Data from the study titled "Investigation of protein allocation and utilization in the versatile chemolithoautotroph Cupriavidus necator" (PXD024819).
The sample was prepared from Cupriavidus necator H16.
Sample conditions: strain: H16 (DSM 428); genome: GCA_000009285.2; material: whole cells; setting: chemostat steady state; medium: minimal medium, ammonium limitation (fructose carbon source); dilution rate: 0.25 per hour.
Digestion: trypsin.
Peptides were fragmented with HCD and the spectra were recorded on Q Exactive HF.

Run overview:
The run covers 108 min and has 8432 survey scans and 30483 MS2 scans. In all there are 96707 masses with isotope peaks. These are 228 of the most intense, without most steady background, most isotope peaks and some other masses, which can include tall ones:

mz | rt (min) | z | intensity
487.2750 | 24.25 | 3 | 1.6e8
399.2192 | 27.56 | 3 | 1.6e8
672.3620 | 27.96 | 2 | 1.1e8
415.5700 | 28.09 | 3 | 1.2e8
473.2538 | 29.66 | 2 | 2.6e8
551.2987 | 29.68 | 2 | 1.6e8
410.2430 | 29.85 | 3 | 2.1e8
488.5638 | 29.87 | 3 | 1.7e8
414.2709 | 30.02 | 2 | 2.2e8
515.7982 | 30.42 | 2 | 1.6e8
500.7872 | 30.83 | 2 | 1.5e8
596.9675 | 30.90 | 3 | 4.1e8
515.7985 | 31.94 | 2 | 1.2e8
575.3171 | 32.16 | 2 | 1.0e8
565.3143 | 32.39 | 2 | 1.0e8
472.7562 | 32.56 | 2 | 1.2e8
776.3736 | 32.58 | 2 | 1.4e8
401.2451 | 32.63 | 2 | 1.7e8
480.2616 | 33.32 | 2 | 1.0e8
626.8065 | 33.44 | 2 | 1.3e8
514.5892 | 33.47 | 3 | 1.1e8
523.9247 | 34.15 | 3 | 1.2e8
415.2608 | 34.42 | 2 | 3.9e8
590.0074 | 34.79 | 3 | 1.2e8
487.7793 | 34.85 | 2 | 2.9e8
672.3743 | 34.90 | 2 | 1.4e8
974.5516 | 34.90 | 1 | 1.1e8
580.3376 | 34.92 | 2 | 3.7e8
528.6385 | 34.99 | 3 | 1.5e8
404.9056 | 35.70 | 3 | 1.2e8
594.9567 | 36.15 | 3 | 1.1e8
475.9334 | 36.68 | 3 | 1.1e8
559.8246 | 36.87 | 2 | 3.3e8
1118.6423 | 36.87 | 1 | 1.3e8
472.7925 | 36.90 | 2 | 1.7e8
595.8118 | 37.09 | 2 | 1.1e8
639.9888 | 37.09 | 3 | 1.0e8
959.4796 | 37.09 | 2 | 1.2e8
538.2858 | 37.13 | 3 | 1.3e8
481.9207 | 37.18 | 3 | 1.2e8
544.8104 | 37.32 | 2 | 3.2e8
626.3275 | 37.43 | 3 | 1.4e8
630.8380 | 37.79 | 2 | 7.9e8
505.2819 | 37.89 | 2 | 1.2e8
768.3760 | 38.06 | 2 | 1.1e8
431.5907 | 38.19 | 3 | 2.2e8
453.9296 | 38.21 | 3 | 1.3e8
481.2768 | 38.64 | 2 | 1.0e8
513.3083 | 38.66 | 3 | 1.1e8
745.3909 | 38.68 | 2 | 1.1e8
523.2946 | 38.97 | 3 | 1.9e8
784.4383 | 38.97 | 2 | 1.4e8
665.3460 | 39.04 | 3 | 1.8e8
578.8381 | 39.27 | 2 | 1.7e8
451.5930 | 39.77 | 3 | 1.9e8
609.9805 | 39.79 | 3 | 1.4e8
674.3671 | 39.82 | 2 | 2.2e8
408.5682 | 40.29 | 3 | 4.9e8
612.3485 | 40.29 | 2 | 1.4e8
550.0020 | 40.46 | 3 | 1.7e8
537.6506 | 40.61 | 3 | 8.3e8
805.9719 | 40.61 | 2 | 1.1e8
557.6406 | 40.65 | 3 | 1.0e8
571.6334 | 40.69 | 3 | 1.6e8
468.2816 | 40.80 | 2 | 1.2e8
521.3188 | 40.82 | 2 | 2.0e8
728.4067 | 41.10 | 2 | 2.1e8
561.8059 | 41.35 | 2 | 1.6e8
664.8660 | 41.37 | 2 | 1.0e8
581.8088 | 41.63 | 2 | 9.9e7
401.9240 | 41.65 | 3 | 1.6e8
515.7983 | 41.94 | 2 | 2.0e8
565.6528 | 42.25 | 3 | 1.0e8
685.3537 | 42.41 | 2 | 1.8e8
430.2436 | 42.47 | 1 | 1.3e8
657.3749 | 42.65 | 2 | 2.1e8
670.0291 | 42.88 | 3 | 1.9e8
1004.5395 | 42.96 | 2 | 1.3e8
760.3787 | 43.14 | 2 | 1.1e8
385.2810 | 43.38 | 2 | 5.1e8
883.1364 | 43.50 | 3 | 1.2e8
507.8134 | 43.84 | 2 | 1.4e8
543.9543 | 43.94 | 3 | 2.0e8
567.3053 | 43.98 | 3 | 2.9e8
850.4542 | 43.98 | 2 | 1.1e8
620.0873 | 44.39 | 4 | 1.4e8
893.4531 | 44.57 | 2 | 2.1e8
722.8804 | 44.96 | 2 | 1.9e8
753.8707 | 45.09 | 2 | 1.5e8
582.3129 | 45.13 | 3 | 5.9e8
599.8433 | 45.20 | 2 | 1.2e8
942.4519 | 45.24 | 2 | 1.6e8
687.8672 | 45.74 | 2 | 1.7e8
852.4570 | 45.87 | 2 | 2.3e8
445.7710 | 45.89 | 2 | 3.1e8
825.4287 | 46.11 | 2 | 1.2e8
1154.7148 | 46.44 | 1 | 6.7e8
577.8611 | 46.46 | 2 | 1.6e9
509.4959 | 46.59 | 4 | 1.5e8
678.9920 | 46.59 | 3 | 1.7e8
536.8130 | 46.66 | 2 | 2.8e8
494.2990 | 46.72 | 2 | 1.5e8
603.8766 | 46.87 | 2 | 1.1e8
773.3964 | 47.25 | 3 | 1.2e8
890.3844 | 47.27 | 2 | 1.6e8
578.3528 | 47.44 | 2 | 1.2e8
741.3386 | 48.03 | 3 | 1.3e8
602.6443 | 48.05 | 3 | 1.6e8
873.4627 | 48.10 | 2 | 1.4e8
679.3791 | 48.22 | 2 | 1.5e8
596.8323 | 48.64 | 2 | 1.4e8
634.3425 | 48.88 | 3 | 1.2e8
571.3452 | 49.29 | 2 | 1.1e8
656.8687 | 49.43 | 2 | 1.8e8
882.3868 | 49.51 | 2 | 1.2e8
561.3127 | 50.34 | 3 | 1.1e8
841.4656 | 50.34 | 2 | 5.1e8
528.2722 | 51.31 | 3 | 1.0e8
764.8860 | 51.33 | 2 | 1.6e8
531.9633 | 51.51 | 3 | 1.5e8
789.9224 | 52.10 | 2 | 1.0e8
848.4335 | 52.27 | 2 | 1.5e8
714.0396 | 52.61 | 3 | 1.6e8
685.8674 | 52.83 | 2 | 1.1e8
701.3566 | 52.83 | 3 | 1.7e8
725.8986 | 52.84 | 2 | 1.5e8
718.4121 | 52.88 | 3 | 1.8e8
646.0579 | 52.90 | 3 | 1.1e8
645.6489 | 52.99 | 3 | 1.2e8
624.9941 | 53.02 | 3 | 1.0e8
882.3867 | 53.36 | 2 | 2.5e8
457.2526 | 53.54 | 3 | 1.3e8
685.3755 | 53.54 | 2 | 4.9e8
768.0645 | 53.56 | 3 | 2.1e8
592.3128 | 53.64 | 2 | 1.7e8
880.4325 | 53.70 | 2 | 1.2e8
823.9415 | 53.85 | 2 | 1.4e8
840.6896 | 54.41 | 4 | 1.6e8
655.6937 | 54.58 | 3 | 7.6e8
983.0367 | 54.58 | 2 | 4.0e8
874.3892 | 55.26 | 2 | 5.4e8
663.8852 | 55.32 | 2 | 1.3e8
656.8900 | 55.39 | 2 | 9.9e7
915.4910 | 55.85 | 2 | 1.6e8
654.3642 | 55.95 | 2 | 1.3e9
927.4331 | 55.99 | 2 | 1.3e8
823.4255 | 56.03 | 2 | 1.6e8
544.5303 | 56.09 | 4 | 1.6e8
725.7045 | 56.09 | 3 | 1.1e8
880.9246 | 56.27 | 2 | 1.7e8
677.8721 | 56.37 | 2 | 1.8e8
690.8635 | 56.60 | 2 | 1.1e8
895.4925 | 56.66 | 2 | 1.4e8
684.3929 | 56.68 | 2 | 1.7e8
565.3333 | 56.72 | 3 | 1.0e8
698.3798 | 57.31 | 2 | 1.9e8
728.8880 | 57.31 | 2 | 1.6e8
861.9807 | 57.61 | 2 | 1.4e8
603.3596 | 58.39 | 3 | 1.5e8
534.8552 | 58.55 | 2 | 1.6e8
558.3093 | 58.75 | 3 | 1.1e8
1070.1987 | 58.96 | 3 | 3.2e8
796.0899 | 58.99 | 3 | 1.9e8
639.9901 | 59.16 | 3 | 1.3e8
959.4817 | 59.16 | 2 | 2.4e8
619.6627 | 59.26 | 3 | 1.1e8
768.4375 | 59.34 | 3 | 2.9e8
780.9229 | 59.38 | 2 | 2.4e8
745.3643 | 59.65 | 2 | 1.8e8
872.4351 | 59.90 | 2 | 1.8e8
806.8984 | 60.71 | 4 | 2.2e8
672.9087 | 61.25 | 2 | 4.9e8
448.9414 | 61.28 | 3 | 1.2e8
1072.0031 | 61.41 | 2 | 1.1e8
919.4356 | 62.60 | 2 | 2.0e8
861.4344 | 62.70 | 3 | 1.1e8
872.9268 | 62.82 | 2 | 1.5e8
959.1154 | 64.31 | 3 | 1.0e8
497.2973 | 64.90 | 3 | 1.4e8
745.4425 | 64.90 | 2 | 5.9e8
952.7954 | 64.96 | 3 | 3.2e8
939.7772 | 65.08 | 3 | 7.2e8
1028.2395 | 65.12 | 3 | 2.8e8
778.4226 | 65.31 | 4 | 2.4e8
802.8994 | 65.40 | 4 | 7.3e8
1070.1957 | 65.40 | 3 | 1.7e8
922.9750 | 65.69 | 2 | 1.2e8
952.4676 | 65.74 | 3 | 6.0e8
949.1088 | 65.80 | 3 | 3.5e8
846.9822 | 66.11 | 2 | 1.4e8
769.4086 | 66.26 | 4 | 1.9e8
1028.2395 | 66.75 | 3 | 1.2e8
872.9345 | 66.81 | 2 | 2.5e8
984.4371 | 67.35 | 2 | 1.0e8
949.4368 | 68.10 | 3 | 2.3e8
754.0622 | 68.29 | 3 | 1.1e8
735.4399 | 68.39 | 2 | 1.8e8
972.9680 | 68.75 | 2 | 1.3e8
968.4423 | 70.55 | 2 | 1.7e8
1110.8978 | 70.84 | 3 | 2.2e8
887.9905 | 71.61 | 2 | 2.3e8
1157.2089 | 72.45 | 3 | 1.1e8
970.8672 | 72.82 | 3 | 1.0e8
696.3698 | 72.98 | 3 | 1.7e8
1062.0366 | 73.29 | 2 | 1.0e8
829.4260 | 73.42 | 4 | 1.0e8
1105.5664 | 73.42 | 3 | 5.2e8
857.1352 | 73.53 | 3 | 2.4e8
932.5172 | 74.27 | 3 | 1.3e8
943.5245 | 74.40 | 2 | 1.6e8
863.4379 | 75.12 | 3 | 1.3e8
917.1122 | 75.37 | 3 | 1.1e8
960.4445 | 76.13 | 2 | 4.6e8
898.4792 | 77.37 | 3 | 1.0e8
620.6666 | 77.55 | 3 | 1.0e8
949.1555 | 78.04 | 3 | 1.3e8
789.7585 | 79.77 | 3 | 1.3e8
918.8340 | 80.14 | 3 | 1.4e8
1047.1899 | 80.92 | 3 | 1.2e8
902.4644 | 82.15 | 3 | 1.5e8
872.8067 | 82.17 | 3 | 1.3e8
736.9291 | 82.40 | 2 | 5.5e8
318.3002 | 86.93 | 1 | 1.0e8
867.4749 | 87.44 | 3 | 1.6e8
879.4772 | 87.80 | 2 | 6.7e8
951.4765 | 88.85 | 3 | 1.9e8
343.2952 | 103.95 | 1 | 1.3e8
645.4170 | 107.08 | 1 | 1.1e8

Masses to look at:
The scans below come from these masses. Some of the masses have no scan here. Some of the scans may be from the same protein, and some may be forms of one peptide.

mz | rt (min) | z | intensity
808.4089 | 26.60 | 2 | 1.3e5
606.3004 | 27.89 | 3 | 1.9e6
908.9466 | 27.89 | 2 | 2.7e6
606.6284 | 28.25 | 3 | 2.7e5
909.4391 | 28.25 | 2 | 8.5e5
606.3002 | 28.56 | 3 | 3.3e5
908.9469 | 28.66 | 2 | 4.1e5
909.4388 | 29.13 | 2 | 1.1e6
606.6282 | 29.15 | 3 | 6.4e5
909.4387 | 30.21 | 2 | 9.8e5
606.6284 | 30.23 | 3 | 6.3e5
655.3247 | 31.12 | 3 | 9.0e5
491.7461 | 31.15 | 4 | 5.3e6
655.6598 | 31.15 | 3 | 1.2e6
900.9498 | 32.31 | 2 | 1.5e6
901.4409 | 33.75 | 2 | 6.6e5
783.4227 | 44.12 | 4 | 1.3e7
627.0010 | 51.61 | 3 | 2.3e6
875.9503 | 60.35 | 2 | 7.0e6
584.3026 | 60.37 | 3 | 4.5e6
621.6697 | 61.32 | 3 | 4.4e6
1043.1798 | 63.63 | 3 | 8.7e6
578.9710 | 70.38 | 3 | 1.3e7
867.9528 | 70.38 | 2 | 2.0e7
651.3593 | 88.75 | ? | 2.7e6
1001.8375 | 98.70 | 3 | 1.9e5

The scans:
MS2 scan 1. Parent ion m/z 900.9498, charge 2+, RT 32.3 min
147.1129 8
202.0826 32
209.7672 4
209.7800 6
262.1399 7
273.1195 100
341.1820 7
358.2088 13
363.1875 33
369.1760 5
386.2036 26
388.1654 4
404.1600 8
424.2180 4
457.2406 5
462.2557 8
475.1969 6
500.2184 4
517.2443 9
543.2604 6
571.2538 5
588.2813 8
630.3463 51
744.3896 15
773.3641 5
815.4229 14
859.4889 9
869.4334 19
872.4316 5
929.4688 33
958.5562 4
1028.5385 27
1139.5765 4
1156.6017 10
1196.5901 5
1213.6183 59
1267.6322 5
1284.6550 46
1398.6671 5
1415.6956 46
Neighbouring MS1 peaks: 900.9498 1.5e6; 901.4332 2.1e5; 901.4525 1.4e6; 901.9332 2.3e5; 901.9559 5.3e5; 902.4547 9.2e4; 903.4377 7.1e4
Peptide call: SNAIMAGQVNANPAVTDK, 0.99
Source protein: C-type cytochrome (H16_A1121, Q0KCK9)
Matched peaks: 147.11: y(1), 202.08: b(2), 262.14: y(2), 273.12: b(3), 358.21: a(4), 363.19: y(3), 369.18: b(4)-17, 386.20: b(4), 388.17: MAGQ internal, 462.26: y(4), 500.22: b(5)-17, 517.24: b(5), 571.25: b(6)-17, 588.28: b(6), 630.35: y(6), 744.39: y(7), 773.36: b(8), 815.42: y(8), 872.43: b(9), 929.47: y(9), 1028.54: y(10), 1139.58: y(11)-17, 1156.60: y(11), 1196.59: y(12)-17, 1213.62: y(12), 1267.63: y(13)-17, 1284.66: y(13), 1398.67: y(14)-17, 1415.70: y(14)

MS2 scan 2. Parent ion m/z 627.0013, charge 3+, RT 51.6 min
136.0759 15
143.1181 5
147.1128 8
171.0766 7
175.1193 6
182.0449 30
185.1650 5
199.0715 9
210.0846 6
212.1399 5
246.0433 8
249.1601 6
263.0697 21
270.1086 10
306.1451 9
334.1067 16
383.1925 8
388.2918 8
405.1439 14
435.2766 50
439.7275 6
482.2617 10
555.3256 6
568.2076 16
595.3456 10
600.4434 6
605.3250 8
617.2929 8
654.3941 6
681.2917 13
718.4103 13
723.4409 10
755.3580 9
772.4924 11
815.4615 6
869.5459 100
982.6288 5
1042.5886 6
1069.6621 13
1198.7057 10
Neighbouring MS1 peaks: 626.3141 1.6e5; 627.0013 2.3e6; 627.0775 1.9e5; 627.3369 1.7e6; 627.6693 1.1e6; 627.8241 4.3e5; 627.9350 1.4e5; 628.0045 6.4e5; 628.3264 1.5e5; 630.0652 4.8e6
Peptide call: DM(ox)AAYIESLPGDLVLKK, 0.99
Source protein: C-type cytochrome (H16_A1121, Q0KCK9)
Matched peaks: 136.08: immonium Y, 147.11: y(1), 199.07: b(2)-64, 263.07: b(2), 270.11: b(3)-64, 306.15: AAY internal, 334.11: b(3), 383.19: LPGD internal, 388.29: y(3), 405.14: b(4), 435.28: y(8)^2+, 482.26: PGDLV internal, 568.21: b(5), 595.35: PGDLVL internal, 600.44: y(5), 617.29: b(6)-64, 681.29: b(6), 772.49: y(7), 869.55: y(8), 982.63: y(9), 1069.66: y(10), 1198.71: y(11)

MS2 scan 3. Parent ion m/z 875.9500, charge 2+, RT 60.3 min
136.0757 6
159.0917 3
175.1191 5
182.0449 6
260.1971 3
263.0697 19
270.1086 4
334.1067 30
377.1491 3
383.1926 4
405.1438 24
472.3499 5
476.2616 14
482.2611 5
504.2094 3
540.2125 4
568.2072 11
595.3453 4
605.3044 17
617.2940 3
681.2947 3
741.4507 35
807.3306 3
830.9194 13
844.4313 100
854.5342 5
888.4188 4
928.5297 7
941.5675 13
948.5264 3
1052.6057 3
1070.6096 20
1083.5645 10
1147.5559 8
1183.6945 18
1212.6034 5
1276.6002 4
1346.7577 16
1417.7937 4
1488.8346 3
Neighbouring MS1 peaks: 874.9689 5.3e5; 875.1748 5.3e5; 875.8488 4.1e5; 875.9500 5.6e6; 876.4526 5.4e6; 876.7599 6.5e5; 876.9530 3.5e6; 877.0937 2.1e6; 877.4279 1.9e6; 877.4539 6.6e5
Compared with scan 2, this peptide measures about 128.10 Da lighter. Shared peaks include that scan's b(2), b(3), b(4), b(5) and b(6). Moved by the same mass: that scan's y(3) to 260.20 (y(2) here), y(5) to 472.35 (y(4) here), y(8) to 741.45 (y(7) here), y(9) to 854.53 (y(8) here), y(10) to 941.57 (y(9) here).
Peptide call: DM(ox)AAYIESLPGDLVLK, 0.99
Source protein: C-type cytochrome (H16_A1121, Q0KCK9)
Matched peaks: 136.08: immonium Y, 260.20: y(2), 263.07: b(2), 270.11: b(3)-64, 334.11: b(3), 377.15: a(4), 383.19: LPGD internal, 405.14: b(4), 472.35: y(4), 482.26: PGDLV internal, 504.21: b(5)-64, 540.21: a(5), 568.21: b(5), 595.35: PGDLVL internal, 617.29: b(6)-64, 681.29: b(6), 741.45: y(7), 854.53: y(8), 941.57: y(9), 1052.61: y(10)-18, 1070.61: y(10), 1183.69: y(11), 1346.76: y(12), 1417.79: y(13), 1488.83: y(14)

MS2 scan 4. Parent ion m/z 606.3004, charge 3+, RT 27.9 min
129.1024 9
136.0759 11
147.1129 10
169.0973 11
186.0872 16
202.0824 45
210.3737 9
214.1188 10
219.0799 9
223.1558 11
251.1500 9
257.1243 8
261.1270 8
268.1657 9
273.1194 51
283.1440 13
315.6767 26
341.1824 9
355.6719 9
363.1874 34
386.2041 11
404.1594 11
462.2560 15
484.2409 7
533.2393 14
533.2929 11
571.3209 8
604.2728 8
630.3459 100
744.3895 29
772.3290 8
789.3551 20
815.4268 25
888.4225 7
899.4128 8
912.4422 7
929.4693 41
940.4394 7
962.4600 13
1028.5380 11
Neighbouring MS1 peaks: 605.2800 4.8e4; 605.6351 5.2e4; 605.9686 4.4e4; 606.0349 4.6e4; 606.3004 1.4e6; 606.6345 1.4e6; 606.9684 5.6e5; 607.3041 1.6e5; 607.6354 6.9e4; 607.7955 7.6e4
Compared with scan 1, the neutral mass is about 15.99 Da heavier. The peaks in common include scan 1's y(1), y(3), y(4), y(6), y(7), y(8), y(9) and y(10). Shifted by that mass: that scan's b(5) to 533.24, b(6) to 604.27, b(8) to 789.36, b(9) to 888.42.
Peptide call: SNAIM(ox)AGQVNANPAVTDK, 0.99
Source protein: C-type cytochrome (H16_A1121, Q0KCK9)
Matched peaks: 129.10: y(1)-18, 147.11: y(1), 169.10: PA internal, 186.09: NA internal, 202.08: b(2), 214.12: VN internal, 219.08: M(ox)A internal, 257.12: AGQ internal, 261.13: IM(ox) internal, 268.17: PAV internal, 273.12: b(3), 315.68: y(6)^2+, 363.19: y(3), 386.20: b(4), 404.16: M(ox)AGQ internal, 462.26: y(4), 484.24: PAVTD internal, 533.24: b(5), 533.29: y(5), 604.27: b(6), 630.35: y(6), 744.39: y(7), 772.33: b(8)-17, 789.36: b(8), 815.43: y(8), 888.42: b(9), 912.44: y(9)-17, 929.47: y(9), 1028.54: y(10)

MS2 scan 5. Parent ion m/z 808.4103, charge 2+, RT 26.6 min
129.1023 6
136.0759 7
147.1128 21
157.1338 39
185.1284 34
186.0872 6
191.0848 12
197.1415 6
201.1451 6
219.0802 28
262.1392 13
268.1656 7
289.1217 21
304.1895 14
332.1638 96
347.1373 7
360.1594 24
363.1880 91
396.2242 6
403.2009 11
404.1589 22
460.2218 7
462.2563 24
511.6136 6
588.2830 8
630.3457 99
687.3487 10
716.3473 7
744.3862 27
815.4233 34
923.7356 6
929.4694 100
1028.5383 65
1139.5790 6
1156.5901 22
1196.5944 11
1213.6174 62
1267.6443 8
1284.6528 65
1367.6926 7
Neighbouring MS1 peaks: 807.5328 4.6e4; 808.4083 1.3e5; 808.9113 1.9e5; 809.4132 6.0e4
Relative to scan 4, this peptide measures about 201.07 Da lighter. Recurring here: that scan's y(1), y(3), y(4), y(6), y(7), y(8), y(9) and y(10). Moved by the same mass: that scan's b(4) to 185.13 (b(2) here), b(5) to 332.16 (b(3) here), b(6) to 403.20 (b(4) here), b(8) to 588.28 (b(6) here), b(9) to 687.35 (b(7) here).
Peptide call: AIM(ox)AGQVNANPAVTDK, 0.99
Source protein: C-type cytochrome (H16_A1121, Q0KCK9)
Matched peaks: 129.10: y(1)-18, 147.11: y(1), 157.13: a(2), 185.13: b(2), 186.09: GQ internal, 191.08: M(ox)A-28 internal, 219.08: M(ox)A internal, 262.14: y(2), 268.17: b(3)-64, 332.16: b(3), 363.19: y(3), 396.22: b(5)-64, 403.20: b(4), 404.16: M(ox)AGQ internal, 460.22: b(5), 462.26: y(4), 588.28: b(6), 630.35: y(6), 687.35: b(7), 716.35: y(14)^2+, 744.39: y(7), 815.42: y(8), 929.47: y(9), 1028.54: y(10), 1139.58: y(11)-17, 1156.59: y(11), 1196.59: y(12)-17, 1213.62: y(12), 1284.65: y(13), 1367.69: y(14)-64

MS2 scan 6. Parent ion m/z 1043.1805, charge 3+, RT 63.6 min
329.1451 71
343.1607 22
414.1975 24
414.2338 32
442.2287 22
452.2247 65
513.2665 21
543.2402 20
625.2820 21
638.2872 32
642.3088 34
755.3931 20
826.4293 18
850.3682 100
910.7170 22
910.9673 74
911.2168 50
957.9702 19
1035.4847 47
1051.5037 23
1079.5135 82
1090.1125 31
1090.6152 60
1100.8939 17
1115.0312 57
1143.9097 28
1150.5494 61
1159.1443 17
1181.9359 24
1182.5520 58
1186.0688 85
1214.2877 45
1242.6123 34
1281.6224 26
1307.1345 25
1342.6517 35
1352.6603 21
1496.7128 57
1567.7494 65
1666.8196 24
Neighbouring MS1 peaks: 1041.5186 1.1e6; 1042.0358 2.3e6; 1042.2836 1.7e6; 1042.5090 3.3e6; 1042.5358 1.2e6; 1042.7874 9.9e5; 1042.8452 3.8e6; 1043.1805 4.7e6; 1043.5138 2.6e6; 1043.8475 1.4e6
Peptide call: VDNIAEIAAAGADTFVAGSAVFGKPDADGGYR picked at isotope +2, 0.99
Source protein: Ribulose-phosphate 3-epimerase (rpe, Q0K6I5)
Matched peaks: 329.15: b(3), 343.16: DNI internal, 414.20: DNIA internal, 414.23: a(4), 442.23: b(4), 452.22: y(4), 513.27: b(5), 625.28: b(6)-17, 638.29: y(6), 642.31: b(6), 755.39: b(7), 826.43: b(8), 850.37: y(8), 957.97: y(19)^2+, 1035.48: y(10), 1079.51: y(22)^2+, 1115.03: y(23)^2+, 1150.55: y(24)^2+, 1182.55: y(11), 1186.07: y(25)^2+, 1242.61: y(26)^2+, 1281.62: y(12), 1307.13: y(27)^2+, 1342.65: y(28)^2+, 1352.66: y(13), 1496.71: y(15), 1567.75: y(16), 1666.82: y(17)

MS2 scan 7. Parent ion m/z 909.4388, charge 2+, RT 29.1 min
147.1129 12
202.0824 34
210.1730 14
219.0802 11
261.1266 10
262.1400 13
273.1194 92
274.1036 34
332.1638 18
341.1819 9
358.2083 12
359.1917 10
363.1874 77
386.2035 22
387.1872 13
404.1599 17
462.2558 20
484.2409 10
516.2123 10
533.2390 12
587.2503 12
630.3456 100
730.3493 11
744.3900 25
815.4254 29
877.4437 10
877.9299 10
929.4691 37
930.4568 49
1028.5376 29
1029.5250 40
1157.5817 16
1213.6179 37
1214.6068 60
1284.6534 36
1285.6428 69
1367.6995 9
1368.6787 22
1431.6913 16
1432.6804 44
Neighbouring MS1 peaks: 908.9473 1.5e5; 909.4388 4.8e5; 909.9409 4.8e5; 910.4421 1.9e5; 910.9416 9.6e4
Compared with scan 4, this peptide measures about 0.98 Da heavier. The peaks in common include scan 4's b(4), b(5), y(1), y(3), y(4), y(6), y(7) and y(8). Moved by the same mass: that scan's y(9) to 930.46, y(10) to 1029.53.
Peptide call: SNAIM(ox)AGQVN(deam)ANPAVTDK, 0.85 / SNAIM(ox)AGQ(deam)VNANPAVTDK, 0.10
Too few site-determining ions to place the modification firmly.
Source protein: C-type cytochrome (H16_A1121, Q0KCK9)
Matched peaks (first sequence): 147.11: y(1), 202.08: b(2), 219.08: M(ox)A internal, 261.13: IM(ox) internal, 262.14: y(2), 273.12: b(3), 332.16: AIM(ox) internal, 358.21: a(4), 363.19: y(3), 386.20: b(4), 387.19: AVTD internal, 404.16: M(ox)AGQ internal, 462.26: y(4), 484.24: PAVTD internal, 516.21: b(5)-17, 533.24: b(5), 587.25: b(6)-17, 630.35: y(6), 744.39: y(7), 815.43: y(8), 877.44: precursor-64^2+, 930.46: y(9), 1029.53: y(10), 1157.58: y(11), 1214.61: y(12), 1285.64: y(13), 1368.68: y(14)-64, 1432.68: y(14)

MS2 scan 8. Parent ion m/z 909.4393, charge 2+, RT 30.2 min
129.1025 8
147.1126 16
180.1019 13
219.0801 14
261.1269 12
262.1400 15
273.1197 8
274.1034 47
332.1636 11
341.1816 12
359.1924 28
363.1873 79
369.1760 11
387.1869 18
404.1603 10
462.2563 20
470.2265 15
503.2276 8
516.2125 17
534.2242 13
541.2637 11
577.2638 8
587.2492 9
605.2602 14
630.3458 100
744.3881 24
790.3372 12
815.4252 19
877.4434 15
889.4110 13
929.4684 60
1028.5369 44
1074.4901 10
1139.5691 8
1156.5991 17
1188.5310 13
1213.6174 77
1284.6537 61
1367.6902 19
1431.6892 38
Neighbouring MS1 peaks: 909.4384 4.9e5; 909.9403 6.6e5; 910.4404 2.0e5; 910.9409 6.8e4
The same precursor as scan 7. A modification may sit on another residue here, which would move the fragments between the two sites. Shared peaks include scan 7's y(1), y(2), y(3), y(4), y(6), y(7) and y(8).
Peptide call: SN(deam)AIM(ox)AGQVNANPAVTDK, 0.98
Source protein: C-type cytochrome (H16_A1121, Q0KCK9)
Matched peaks: 129.10: y(1)-18, 147.11: y(1), 219.08: M(ox)A internal, 261.13: IM(ox) internal, 262.14: y(2), 274.10: b(3), 332.16: AIM(ox) internal, 359.19: a(4), 363.19: y(3), 369.18: b(4)-18, 387.19: b(4), 404.16: M(ox)AGQ internal, 462.26: y(4), 470.23: b(5)-64, 516.21: b(5)-18, 534.22: b(5), 541.26: b(6)-64, 577.26: a(6), 587.25: b(6)-18, 605.26: b(6), 630.35: y(6), 744.39: y(7), 790.34: b(8), 815.43: y(8), 877.44: precursor-64^2+, 889.41: b(9), 929.47: y(9), 1028.54: y(10), 1074.49: b(11), 1139.57: y(11)-17, 1156.60: y(11), 1188.53: b(12), 1213.62: y(12), 1284.65: y(13), 1367.69: y(14)-64, 1431.69: y(14)

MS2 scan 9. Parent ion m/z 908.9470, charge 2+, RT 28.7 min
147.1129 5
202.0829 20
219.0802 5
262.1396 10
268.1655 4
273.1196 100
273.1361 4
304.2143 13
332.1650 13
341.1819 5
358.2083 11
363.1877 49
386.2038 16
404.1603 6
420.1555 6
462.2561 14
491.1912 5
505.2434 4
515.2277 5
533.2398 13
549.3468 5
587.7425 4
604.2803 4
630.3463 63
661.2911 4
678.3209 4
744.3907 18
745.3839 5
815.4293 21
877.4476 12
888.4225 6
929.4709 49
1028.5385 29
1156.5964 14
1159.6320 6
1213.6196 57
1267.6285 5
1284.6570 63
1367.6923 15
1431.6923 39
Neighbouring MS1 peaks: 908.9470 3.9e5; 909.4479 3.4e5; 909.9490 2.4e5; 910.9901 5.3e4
Same neutral mass as scan 4, in a different charge state. The peaks in common include that scan's y(1), y(3), y(4), y(6), y(7), y(8), y(9) and y(10).
Peptide call: SNAIM(ox)AGQVNANPAVTDK, 0.99
Source protein: C-type cytochrome (H16_A1121, Q0KCK9)
Matched peaks: 147.11: y(1), 202.08: b(2), 219.08: M(ox)A internal, 262.14: y(2), 268.17: PAV internal, 273.12: b(3), 332.17: AIM(ox) internal, 358.21: a(4), 363.19: y(3), 386.20: b(4), 404.16: M(ox)AGQ internal, 462.26: y(4), 505.24: a(5), 515.23: b(5)-18, 533.24: b(5), 604.28: b(6), 630.35: y(6), 744.39: y(7), 815.43: y(8), 888.42: b(9), 929.47: y(9), 1028.54: y(10), 1156.60: y(11), 1213.62: y(12), 1267.63: y(13)-17, 1284.66: y(13), 1367.69: y(14)-64, 1431.69: y(14)

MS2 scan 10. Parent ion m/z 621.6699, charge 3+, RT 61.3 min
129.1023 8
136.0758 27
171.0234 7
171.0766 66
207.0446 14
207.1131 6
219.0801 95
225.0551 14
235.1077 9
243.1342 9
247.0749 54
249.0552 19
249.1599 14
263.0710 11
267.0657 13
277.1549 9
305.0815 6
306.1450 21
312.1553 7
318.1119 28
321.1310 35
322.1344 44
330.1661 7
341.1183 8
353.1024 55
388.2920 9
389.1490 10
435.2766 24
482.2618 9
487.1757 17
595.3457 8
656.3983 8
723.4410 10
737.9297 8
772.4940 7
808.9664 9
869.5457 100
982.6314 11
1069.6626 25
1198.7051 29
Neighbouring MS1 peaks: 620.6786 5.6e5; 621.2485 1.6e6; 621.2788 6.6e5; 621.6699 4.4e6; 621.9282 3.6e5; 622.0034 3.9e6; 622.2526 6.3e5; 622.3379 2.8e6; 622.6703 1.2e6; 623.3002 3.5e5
Relative to scan 2, this peptide measures about 15.99 Da lighter. The peaks in common include that scan's y(3), y(7), y(8), y(8)^2+, y(9), y(10) and y(11). Moved by the same mass: scan 2's b(2) to 247.07, b(3) to 318.11, b(4) to 389.15.
Peptide call: DMAAYIESLPGDLVLKK, 0.99
Source protein: C-type cytochrome (H16_A1121, Q0KCK9)
Matched peaks: 129.10: y(1)-18, 136.08: immonium Y, 207.11: AY-28 internal, 219.08: a(2), 235.11: AY internal, 243.13: IE internal, 247.07: b(2), 249.16: YI-28 internal, 277.15: YI internal, 306.15: AAY internal, 312.16: IES-18 internal, 318.11: b(3), 330.17: IES internal, 388.29: y(3), 389.15: b(4), 435.28: y(8)^2+, 482.26: PGDLV internal, 595.35: PGDLVL internal, 656.40: y(12)^2+, 737.93: y(13)^2+, 772.49: y(7), 808.97: y(15)^2+, 869.55: y(8), 982.63: y(9), 1069.66: y(10), 1198.71: y(11)

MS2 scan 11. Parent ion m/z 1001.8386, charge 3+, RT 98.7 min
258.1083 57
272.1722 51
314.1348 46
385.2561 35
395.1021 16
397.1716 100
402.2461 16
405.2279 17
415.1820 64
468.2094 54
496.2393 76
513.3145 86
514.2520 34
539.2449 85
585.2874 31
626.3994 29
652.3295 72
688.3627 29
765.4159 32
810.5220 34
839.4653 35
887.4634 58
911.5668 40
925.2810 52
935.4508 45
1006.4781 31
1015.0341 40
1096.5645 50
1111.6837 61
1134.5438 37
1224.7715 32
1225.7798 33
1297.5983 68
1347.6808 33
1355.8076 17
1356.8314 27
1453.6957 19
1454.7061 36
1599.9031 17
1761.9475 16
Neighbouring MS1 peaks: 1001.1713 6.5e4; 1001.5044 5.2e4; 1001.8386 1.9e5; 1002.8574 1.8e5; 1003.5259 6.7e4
Peptide call: (pyro)-QAVGEALLVQVTSEAAGVYQAAEQMAMVR, 0.90
Source protein: 3-keto-5-aminohexanoate cleavage protein (H16_B1651, Q0K0N8)
Matched peaks: 258.11: GEA internal, 405.23: y(3), 468.21: b(5), 539.24: b(6), 652.33: b(7), 765.42: b(8), 935.45: y(8), 1006.48: y(9), 1134.54: y(10), 1297.60: y(11), 1453.70: y(13)

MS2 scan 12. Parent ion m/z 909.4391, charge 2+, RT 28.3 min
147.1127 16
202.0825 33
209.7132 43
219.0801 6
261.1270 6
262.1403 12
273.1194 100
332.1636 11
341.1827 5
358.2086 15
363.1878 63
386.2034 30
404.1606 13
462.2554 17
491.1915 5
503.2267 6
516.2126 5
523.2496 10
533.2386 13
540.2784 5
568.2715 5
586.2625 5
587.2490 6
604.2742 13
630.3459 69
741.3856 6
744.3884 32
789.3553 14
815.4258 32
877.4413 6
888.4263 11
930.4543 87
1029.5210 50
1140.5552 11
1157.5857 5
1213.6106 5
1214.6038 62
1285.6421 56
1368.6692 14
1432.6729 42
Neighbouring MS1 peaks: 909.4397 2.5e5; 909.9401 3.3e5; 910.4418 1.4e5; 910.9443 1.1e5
The same precursor as scan 8, but 2 min earlier. A modification may sit on another residue here, which would move the fragments between the two sites. Recurring here: that scan's y(1), y(2), y(3), y(4), y(6), y(7) and y(8).
Peptide call: SNAIM(ox)AGQVN(deam)ANPAVTDK, 0.99
Source protein: C-type cytochrome (H16_A1121, Q0KCK9)
Matched peaks: 147.11: y(1), 202.08: b(2), 219.08: M(ox)A internal, 261.13: IM(ox) internal, 262.14: y(2), 273.12: b(3), 332.16: AIM(ox) internal, 358.21: a(4), 363.19: y(3), 386.20: b(4), 404.16: M(ox)AGQ internal, 462.26: y(4), 516.21: b(5)-17, 533.24: b(5), 540.28: b(6)-64, 586.26: b(6)-18, 587.25: b(6)-17, 604.27: b(6), 630.35: y(6), 744.39: y(7), 789.36: b(8), 815.43: y(8), 877.44: precursor-64^2+, 888.43: b(9), 930.45: y(9), 1029.52: y(10), 1140.56: y(11)-17, 1157.59: y(11), 1214.60: y(12), 1285.64: y(13), 1368.67: y(14)-64, 1432.67: y(14)

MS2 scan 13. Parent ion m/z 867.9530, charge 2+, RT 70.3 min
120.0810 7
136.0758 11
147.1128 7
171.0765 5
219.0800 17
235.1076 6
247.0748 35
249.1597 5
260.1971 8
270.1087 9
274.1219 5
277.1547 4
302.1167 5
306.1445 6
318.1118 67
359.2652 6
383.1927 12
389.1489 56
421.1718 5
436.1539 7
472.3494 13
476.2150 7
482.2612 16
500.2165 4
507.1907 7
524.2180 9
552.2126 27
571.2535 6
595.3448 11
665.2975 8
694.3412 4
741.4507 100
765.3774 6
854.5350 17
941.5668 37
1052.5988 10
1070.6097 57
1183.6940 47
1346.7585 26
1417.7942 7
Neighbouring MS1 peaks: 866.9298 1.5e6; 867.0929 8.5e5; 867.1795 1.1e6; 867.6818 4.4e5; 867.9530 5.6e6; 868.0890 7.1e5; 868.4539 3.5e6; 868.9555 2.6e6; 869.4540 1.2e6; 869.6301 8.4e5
Compared with scan 3, this peptide measures about 15.99 Da lighter. Recurring here: that scan's y(4), y(7), y(8), y(9), y(10), y(11), y(12) and y(13). Moved by the same mass: that scan's b(2) to 247.07, b(3) to 318.11, b(4) to 389.15, b(5) to 552.21, b(6) to 665.30.
Peptide call: DMAAYIESLPGDLVLK, 0.99
Source protein: C-type cytochrome (H16_A1121, Q0KCK9)
Matched peaks: 136.08: immonium Y, 147.11: y(1), 219.08: a(2), 235.11: AY internal, 247.07: b(2), 249.16: YI-28 internal, 260.20: y(2), 270.11: PGD internal, 274.12: MAA internal, 277.15: YI internal, 306.14: AAY internal, 318.11: b(3), 359.27: y(3), 383.19: LPGD internal, 389.15: b(4), 472.35: y(4), 482.26: PGDLV internal, 524.22: a(5), 552.21: b(5), 595.34: PGDLVL internal, 665.30: b(6), 741.45: y(7), 854.54: y(8), 941.57: y(9), 1052.60: y(10)-18, 1070.61: y(10), 1183.69: y(11), 1346.76: y(12), 1417.79: y(13)

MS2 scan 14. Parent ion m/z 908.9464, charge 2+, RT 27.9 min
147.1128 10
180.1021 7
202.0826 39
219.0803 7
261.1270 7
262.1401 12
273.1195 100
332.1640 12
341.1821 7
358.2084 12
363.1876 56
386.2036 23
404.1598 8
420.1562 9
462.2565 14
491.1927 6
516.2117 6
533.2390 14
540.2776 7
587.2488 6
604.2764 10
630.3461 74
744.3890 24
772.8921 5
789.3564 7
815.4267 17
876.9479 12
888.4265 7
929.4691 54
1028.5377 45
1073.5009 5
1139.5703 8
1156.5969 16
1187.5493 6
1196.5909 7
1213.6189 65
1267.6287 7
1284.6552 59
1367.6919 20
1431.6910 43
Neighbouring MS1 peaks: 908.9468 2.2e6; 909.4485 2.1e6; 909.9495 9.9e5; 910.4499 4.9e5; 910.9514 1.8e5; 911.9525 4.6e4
Same neutral mass as scan 4, at another charge and at about the same time. The peaks in common include scan 4's y(1), y(3), y(4), y(6), y(7), y(8), y(9) and y(10).
Peptide call: SNAIM(ox)AGQVNANPAVTDK, 0.99
Source protein: C-type cytochrome (H16_A1121, Q0KCK9)
Matched peaks: 147.11: y(1), 202.08: b(2), 219.08: M(ox)A internal, 261.13: IM(ox) internal, 262.14: y(2), 273.12: b(3), 332.16: AIM(ox) internal, 358.21: a(4), 363.19: y(3), 386.20: b(4), 404.16: M(ox)AGQ internal, 462.26: y(4), 516.21: b(5)-17, 533.24: b(5), 540.28: b(6)-64, 587.25: b(6)-17, 604.28: b(6), 630.35: y(6), 744.39: y(7), 772.89: y(15)^2+, 789.36: b(8), 815.43: y(8), 876.95: precursor-64^2+, 888.43: b(9), 929.47: y(9), 1028.54: y(10), 1073.50: b(11), 1139.57: y(11)-17, 1156.60: y(11), 1187.55: b(12), 1196.59: y(12)-17, 1213.62: y(12), 1267.63: y(13)-17, 1284.66: y(13), 1367.69: y(14)-64, 1431.69: y(14)

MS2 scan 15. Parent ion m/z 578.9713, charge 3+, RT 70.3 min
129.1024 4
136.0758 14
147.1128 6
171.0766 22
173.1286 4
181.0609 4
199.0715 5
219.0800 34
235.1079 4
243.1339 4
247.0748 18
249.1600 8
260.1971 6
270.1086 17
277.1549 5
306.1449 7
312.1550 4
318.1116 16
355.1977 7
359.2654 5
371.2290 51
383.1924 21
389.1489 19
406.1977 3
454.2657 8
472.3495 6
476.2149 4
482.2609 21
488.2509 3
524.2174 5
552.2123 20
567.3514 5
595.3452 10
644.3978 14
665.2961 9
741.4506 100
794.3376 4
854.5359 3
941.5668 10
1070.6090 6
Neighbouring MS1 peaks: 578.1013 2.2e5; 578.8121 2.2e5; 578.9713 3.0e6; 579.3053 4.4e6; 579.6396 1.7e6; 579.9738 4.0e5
Same neutral mass as scan 13, in a different charge state and at about the same time. Shared peaks include scan 13's y(1), y(2), y(3), y(4), y(7), y(8), y(9) and y(10).
Peptide call: DMAAYIESLPGDLVLK, 0.99
Source protein: C-type cytochrome (H16_A1121, Q0KCK9)
Matched peaks: 129.10: y(1)-18, 136.08: immonium Y, 147.11: y(1), 219.08: a(2), 235.11: AY internal, 243.13: IE internal, 247.07: b(2), 249.16: YI-28 internal, 260.20: y(2), 270.11: PGD internal, 277.15: YI internal, 306.14: AAY internal, 318.11: b(3), 355.20: SLPG internal, 359.27: y(3), 371.23: y(7)^2+, 383.19: LPGD internal, 389.15: b(4), 406.20: YIE internal, 472.35: y(4), 482.26: PGDLV internal, 524.22: a(5), 552.21: b(5), 595.35: PGDLVL internal, 644.40: y(6), 665.30: b(6), 741.45: y(7), 794.34: b(7), 854.54: y(8), 941.57: y(9), 1070.61: y(10)

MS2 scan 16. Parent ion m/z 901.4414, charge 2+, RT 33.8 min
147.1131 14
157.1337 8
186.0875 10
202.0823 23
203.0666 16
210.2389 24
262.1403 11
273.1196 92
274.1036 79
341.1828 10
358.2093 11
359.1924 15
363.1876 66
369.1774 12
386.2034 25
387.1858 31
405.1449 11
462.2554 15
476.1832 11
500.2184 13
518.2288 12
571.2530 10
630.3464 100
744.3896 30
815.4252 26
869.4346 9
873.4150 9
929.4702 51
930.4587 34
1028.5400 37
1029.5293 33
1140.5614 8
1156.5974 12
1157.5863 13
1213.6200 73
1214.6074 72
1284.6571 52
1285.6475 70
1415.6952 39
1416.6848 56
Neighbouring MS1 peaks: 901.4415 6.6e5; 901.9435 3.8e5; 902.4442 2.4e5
Against scan 1, this peptide measures about 0.98 Da heavier. Shared peaks include that scan's y(7), y(8), y(9), y(10), y(11), y(12), y(13) and y(14). Moved by the same mass: scan 1's b(2) to 203.07, b(3) to 274.10, b(4) to 387.19, b(5) to 518.23, b(9) to 873.42.
Peptide call: SN(deam)AIMAGQVNANPAVTDK, 0.99
Source protein: C-type cytochrome (H16_A1121, Q0KCK9)
Matched peaks: 147.11: y(1), 186.09: GQ internal, 203.07: b(2), 262.14: y(2), 274.10: b(3), 359.19: a(4), 363.19: y(3), 369.18: b(4)-18, 387.19: b(4), 462.26: y(4), 500.22: b(5)-18, 518.23: b(5), 571.25: b(6)-18, 630.35: y(6), 744.39: y(7), 815.43: y(8), 873.42: b(9), 929.47: y(9), 1028.54: y(10), 1156.60: y(11), 1213.62: y(12), 1284.66: y(13), 1415.70: y(14)

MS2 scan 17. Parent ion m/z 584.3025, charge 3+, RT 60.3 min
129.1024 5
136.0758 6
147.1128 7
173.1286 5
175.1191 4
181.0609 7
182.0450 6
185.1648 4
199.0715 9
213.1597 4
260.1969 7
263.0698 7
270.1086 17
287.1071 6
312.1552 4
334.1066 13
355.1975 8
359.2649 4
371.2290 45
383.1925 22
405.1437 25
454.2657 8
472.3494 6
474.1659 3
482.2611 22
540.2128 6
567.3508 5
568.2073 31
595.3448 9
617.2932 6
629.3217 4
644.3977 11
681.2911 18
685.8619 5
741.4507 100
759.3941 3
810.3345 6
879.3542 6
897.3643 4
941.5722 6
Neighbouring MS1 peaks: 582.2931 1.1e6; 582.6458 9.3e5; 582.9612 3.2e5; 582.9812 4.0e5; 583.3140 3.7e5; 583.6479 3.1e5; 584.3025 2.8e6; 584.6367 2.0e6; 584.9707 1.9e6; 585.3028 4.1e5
Same neutral mass as scan 3, at another charge and at about the same time. Shared peaks include that scan's b(3), b(4), b(5), b(6), y(2), y(4), y(7) and y(9).
Peptide call: DM(ox)AAYIESLPGDLVLK, 0.99
Source protein: C-type cytochrome (H16_A1121, Q0KCK9)
Matched peaks: 129.10: y(1)-18, 136.08: immonium Y, 147.11: y(1), 185.16: LV-28 internal, 199.07: b(2)-64, 213.16: LV internal, 260.20: y(2), 263.07: b(2), 270.11: b(3)-64, 334.11: b(3), 355.20: SLPG internal, 359.26: y(3), 371.23: y(7)^2+, 383.19: LPGD internal, 405.14: b(4), 472.35: y(4), 482.26: PGDLV internal, 540.21: a(5), 568.21: b(5), 595.34: PGDLVL internal, 617.29: b(6)-64, 644.40: y(6), 681.29: b(6), 741.45: y(7), 810.33: b(7), 879.35: b(8)-18, 897.36: b(8), 941.57: y(9)

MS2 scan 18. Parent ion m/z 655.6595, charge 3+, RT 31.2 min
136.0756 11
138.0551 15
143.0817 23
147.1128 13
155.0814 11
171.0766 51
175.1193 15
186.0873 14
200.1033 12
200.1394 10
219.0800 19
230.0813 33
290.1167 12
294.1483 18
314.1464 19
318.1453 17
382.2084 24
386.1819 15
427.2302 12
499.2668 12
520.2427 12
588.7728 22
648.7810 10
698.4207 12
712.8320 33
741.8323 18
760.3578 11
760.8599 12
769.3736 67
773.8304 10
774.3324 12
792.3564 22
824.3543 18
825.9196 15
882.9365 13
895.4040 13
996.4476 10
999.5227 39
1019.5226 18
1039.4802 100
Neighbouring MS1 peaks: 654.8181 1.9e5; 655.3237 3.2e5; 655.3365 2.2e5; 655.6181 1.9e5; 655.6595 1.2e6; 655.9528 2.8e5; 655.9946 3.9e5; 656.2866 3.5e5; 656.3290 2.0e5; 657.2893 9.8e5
Peptide call: AGANIITFHPEASEHVDR picked at isotope +1, 0.90
Source protein: Ribulose-phosphate 3-epimerase (rpe, Q0K6I5)
Matched peaks: 175.12: y(1), 186.09: AN internal, 200.10: b(3), 314.15: b(4), 386.18: TFH internal, 427.23: b(5), 499.27: ITFH internal, 520.24: y(9)^2+, 588.77: y(10)^2+, 712.83: y(12)^2+, 760.86: y(13)-17^2+, 769.37: y(13)^2+, 825.92: y(14)^2+, 882.94: y(15)^2+, 1039.48: y(9)

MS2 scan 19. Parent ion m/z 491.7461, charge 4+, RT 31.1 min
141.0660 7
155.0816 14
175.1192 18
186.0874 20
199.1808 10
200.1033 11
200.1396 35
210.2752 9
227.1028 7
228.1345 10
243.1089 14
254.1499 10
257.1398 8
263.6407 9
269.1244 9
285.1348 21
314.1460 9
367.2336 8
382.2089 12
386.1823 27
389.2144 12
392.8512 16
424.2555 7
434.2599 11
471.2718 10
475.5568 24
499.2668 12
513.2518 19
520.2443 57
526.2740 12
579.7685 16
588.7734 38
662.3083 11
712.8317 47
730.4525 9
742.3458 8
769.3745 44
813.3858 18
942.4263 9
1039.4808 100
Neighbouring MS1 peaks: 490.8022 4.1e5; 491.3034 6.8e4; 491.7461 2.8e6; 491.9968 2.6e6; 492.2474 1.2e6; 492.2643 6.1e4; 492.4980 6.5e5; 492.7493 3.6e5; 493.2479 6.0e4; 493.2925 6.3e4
Peptide call: AGANIITFHPEASEHVDR, 0.99
Source protein: Ribulose-phosphate 3-epimerase (rpe, Q0K6I5)
Matched peaks: 175.12: y(1), 186.09: AN internal, 200.10: b(3), 200.14: NI-28 internal, 227.10: PE internal, 228.13: NI internal, 243.11: GAN internal, 257.14: FH-28 internal, 263.64: y(4)^2+, 285.13: FH internal, 314.15: b(4), 386.18: TFH internal, 389.21: y(3), 392.85: y(10)^3+, 475.56: y(12)^3+, 499.27: ITFH internal, 513.25: y(13)^3+, 520.24: y(9)^2+, 526.27: y(4), 579.77: y(10)-18^2+, 588.77: y(10)^2+, 662.31: y(11)^2+, 712.83: y(12)^2+, 742.35: y(6), 769.37: y(13)^2+, 813.39: y(7), 942.43: y(8), 1039.48: y(9)

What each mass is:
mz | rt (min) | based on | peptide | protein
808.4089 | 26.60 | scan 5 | AIM(ox)AGQVNANPAVTDK | C-type cytochrome (Q0KCK9)
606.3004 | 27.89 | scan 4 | SNAIM(ox)AGQVNANPAVTDK | C-type cytochrome (Q0KCK9)
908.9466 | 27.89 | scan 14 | SNAIM(ox)AGQVNANPAVTDK | C-type cytochrome (Q0KCK9)
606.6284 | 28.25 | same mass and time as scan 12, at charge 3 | SNAIM(ox)AGQVN(deam)ANPAVTDK | C-type cytochrome (Q0KCK9)
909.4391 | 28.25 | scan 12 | SNAIM(ox)AGQVN(deam)ANPAVTDK | C-type cytochrome (Q0KCK9)
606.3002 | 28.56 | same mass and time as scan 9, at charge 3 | SNAIM(ox)AGQVNANPAVTDK | C-type cytochrome (Q0KCK9)
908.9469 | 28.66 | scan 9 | SNAIM(ox)AGQVNANPAVTDK | C-type cytochrome (Q0KCK9)
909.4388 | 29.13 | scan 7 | SNAIM(ox)AGQVN(deam)ANPAVTDK (site uncertain) | C-type cytochrome (Q0KCK9)
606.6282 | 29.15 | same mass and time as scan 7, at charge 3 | SNAIM(ox)AGQVN(deam)ANPAVTDK (site uncertain) | C-type cytochrome (Q0KCK9)
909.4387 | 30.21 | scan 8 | SN(deam)AIM(ox)AGQVNANPAVTDK | C-type cytochrome (Q0KCK9)
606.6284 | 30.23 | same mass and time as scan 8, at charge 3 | SN(deam)AIM(ox)AGQVNANPAVTDK | C-type cytochrome (Q0KCK9)
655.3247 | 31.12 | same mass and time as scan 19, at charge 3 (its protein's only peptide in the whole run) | AGANIITFHPEASEHVDR | rpe (rests on one peptide)
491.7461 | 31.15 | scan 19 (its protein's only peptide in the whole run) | AGANIITFHPEASEHVDR | rpe (rests on one peptide)
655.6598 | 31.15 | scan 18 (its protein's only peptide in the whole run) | AGANIITFHPEASEHVDR picked at isotope +1 | rpe (rests on one peptide)
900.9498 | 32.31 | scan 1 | SNAIMAGQVNANPAVTDK | C-type cytochrome (Q0KCK9)
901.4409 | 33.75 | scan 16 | SN(deam)AIMAGQVNANPAVTDK | C-type cytochrome (Q0KCK9)
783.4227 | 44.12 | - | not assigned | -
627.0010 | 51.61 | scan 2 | DM(ox)AAYIESLPGDLVLKK | C-type cytochrome (Q0KCK9)
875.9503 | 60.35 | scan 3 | DM(ox)AAYIESLPGDLVLK | C-type cytochrome (Q0KCK9)
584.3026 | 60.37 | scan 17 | DM(ox)AAYIESLPGDLVLK | C-type cytochrome (Q0KCK9)
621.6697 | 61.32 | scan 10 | DMAAYIESLPGDLVLKK | C-type cytochrome (Q0KCK9)
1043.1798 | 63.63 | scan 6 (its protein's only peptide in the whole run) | VDNIAEIAAAGADTFVAGSAVFGKPDADGGYR picked at isotope +2 | rpe (rests on one peptide)
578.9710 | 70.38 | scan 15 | DMAAYIESLPGDLVLK | C-type cytochrome (Q0KCK9)
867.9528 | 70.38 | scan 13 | DMAAYIESLPGDLVLK | C-type cytochrome (Q0KCK9)
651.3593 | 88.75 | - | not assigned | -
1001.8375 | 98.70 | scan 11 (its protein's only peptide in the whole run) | (pyro)-QAVGEALLVQVTSEAAGVYQAAEQMAMVR | 3-keto-5-aminohexanoate cleavage protein (Q0K0N8) (rests on one peptide)

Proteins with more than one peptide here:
- Scans 1, 2, 3, 4, 5, 7, 8, 9, 10, 12, 13, 14, 15, 16 and 17: 4 peptides of C-type cytochrome (H16_A1121, Q0KCK9). These scans cover residues 85-102 and 116-132 of its 132 residues.
- Scans 6, 18 and 19: 2 peptides of Ribulose-phosphate 3-epimerase (rpe, Q0K6I5). These scans cover residues 85-102 and 187-218 of its 233 residues.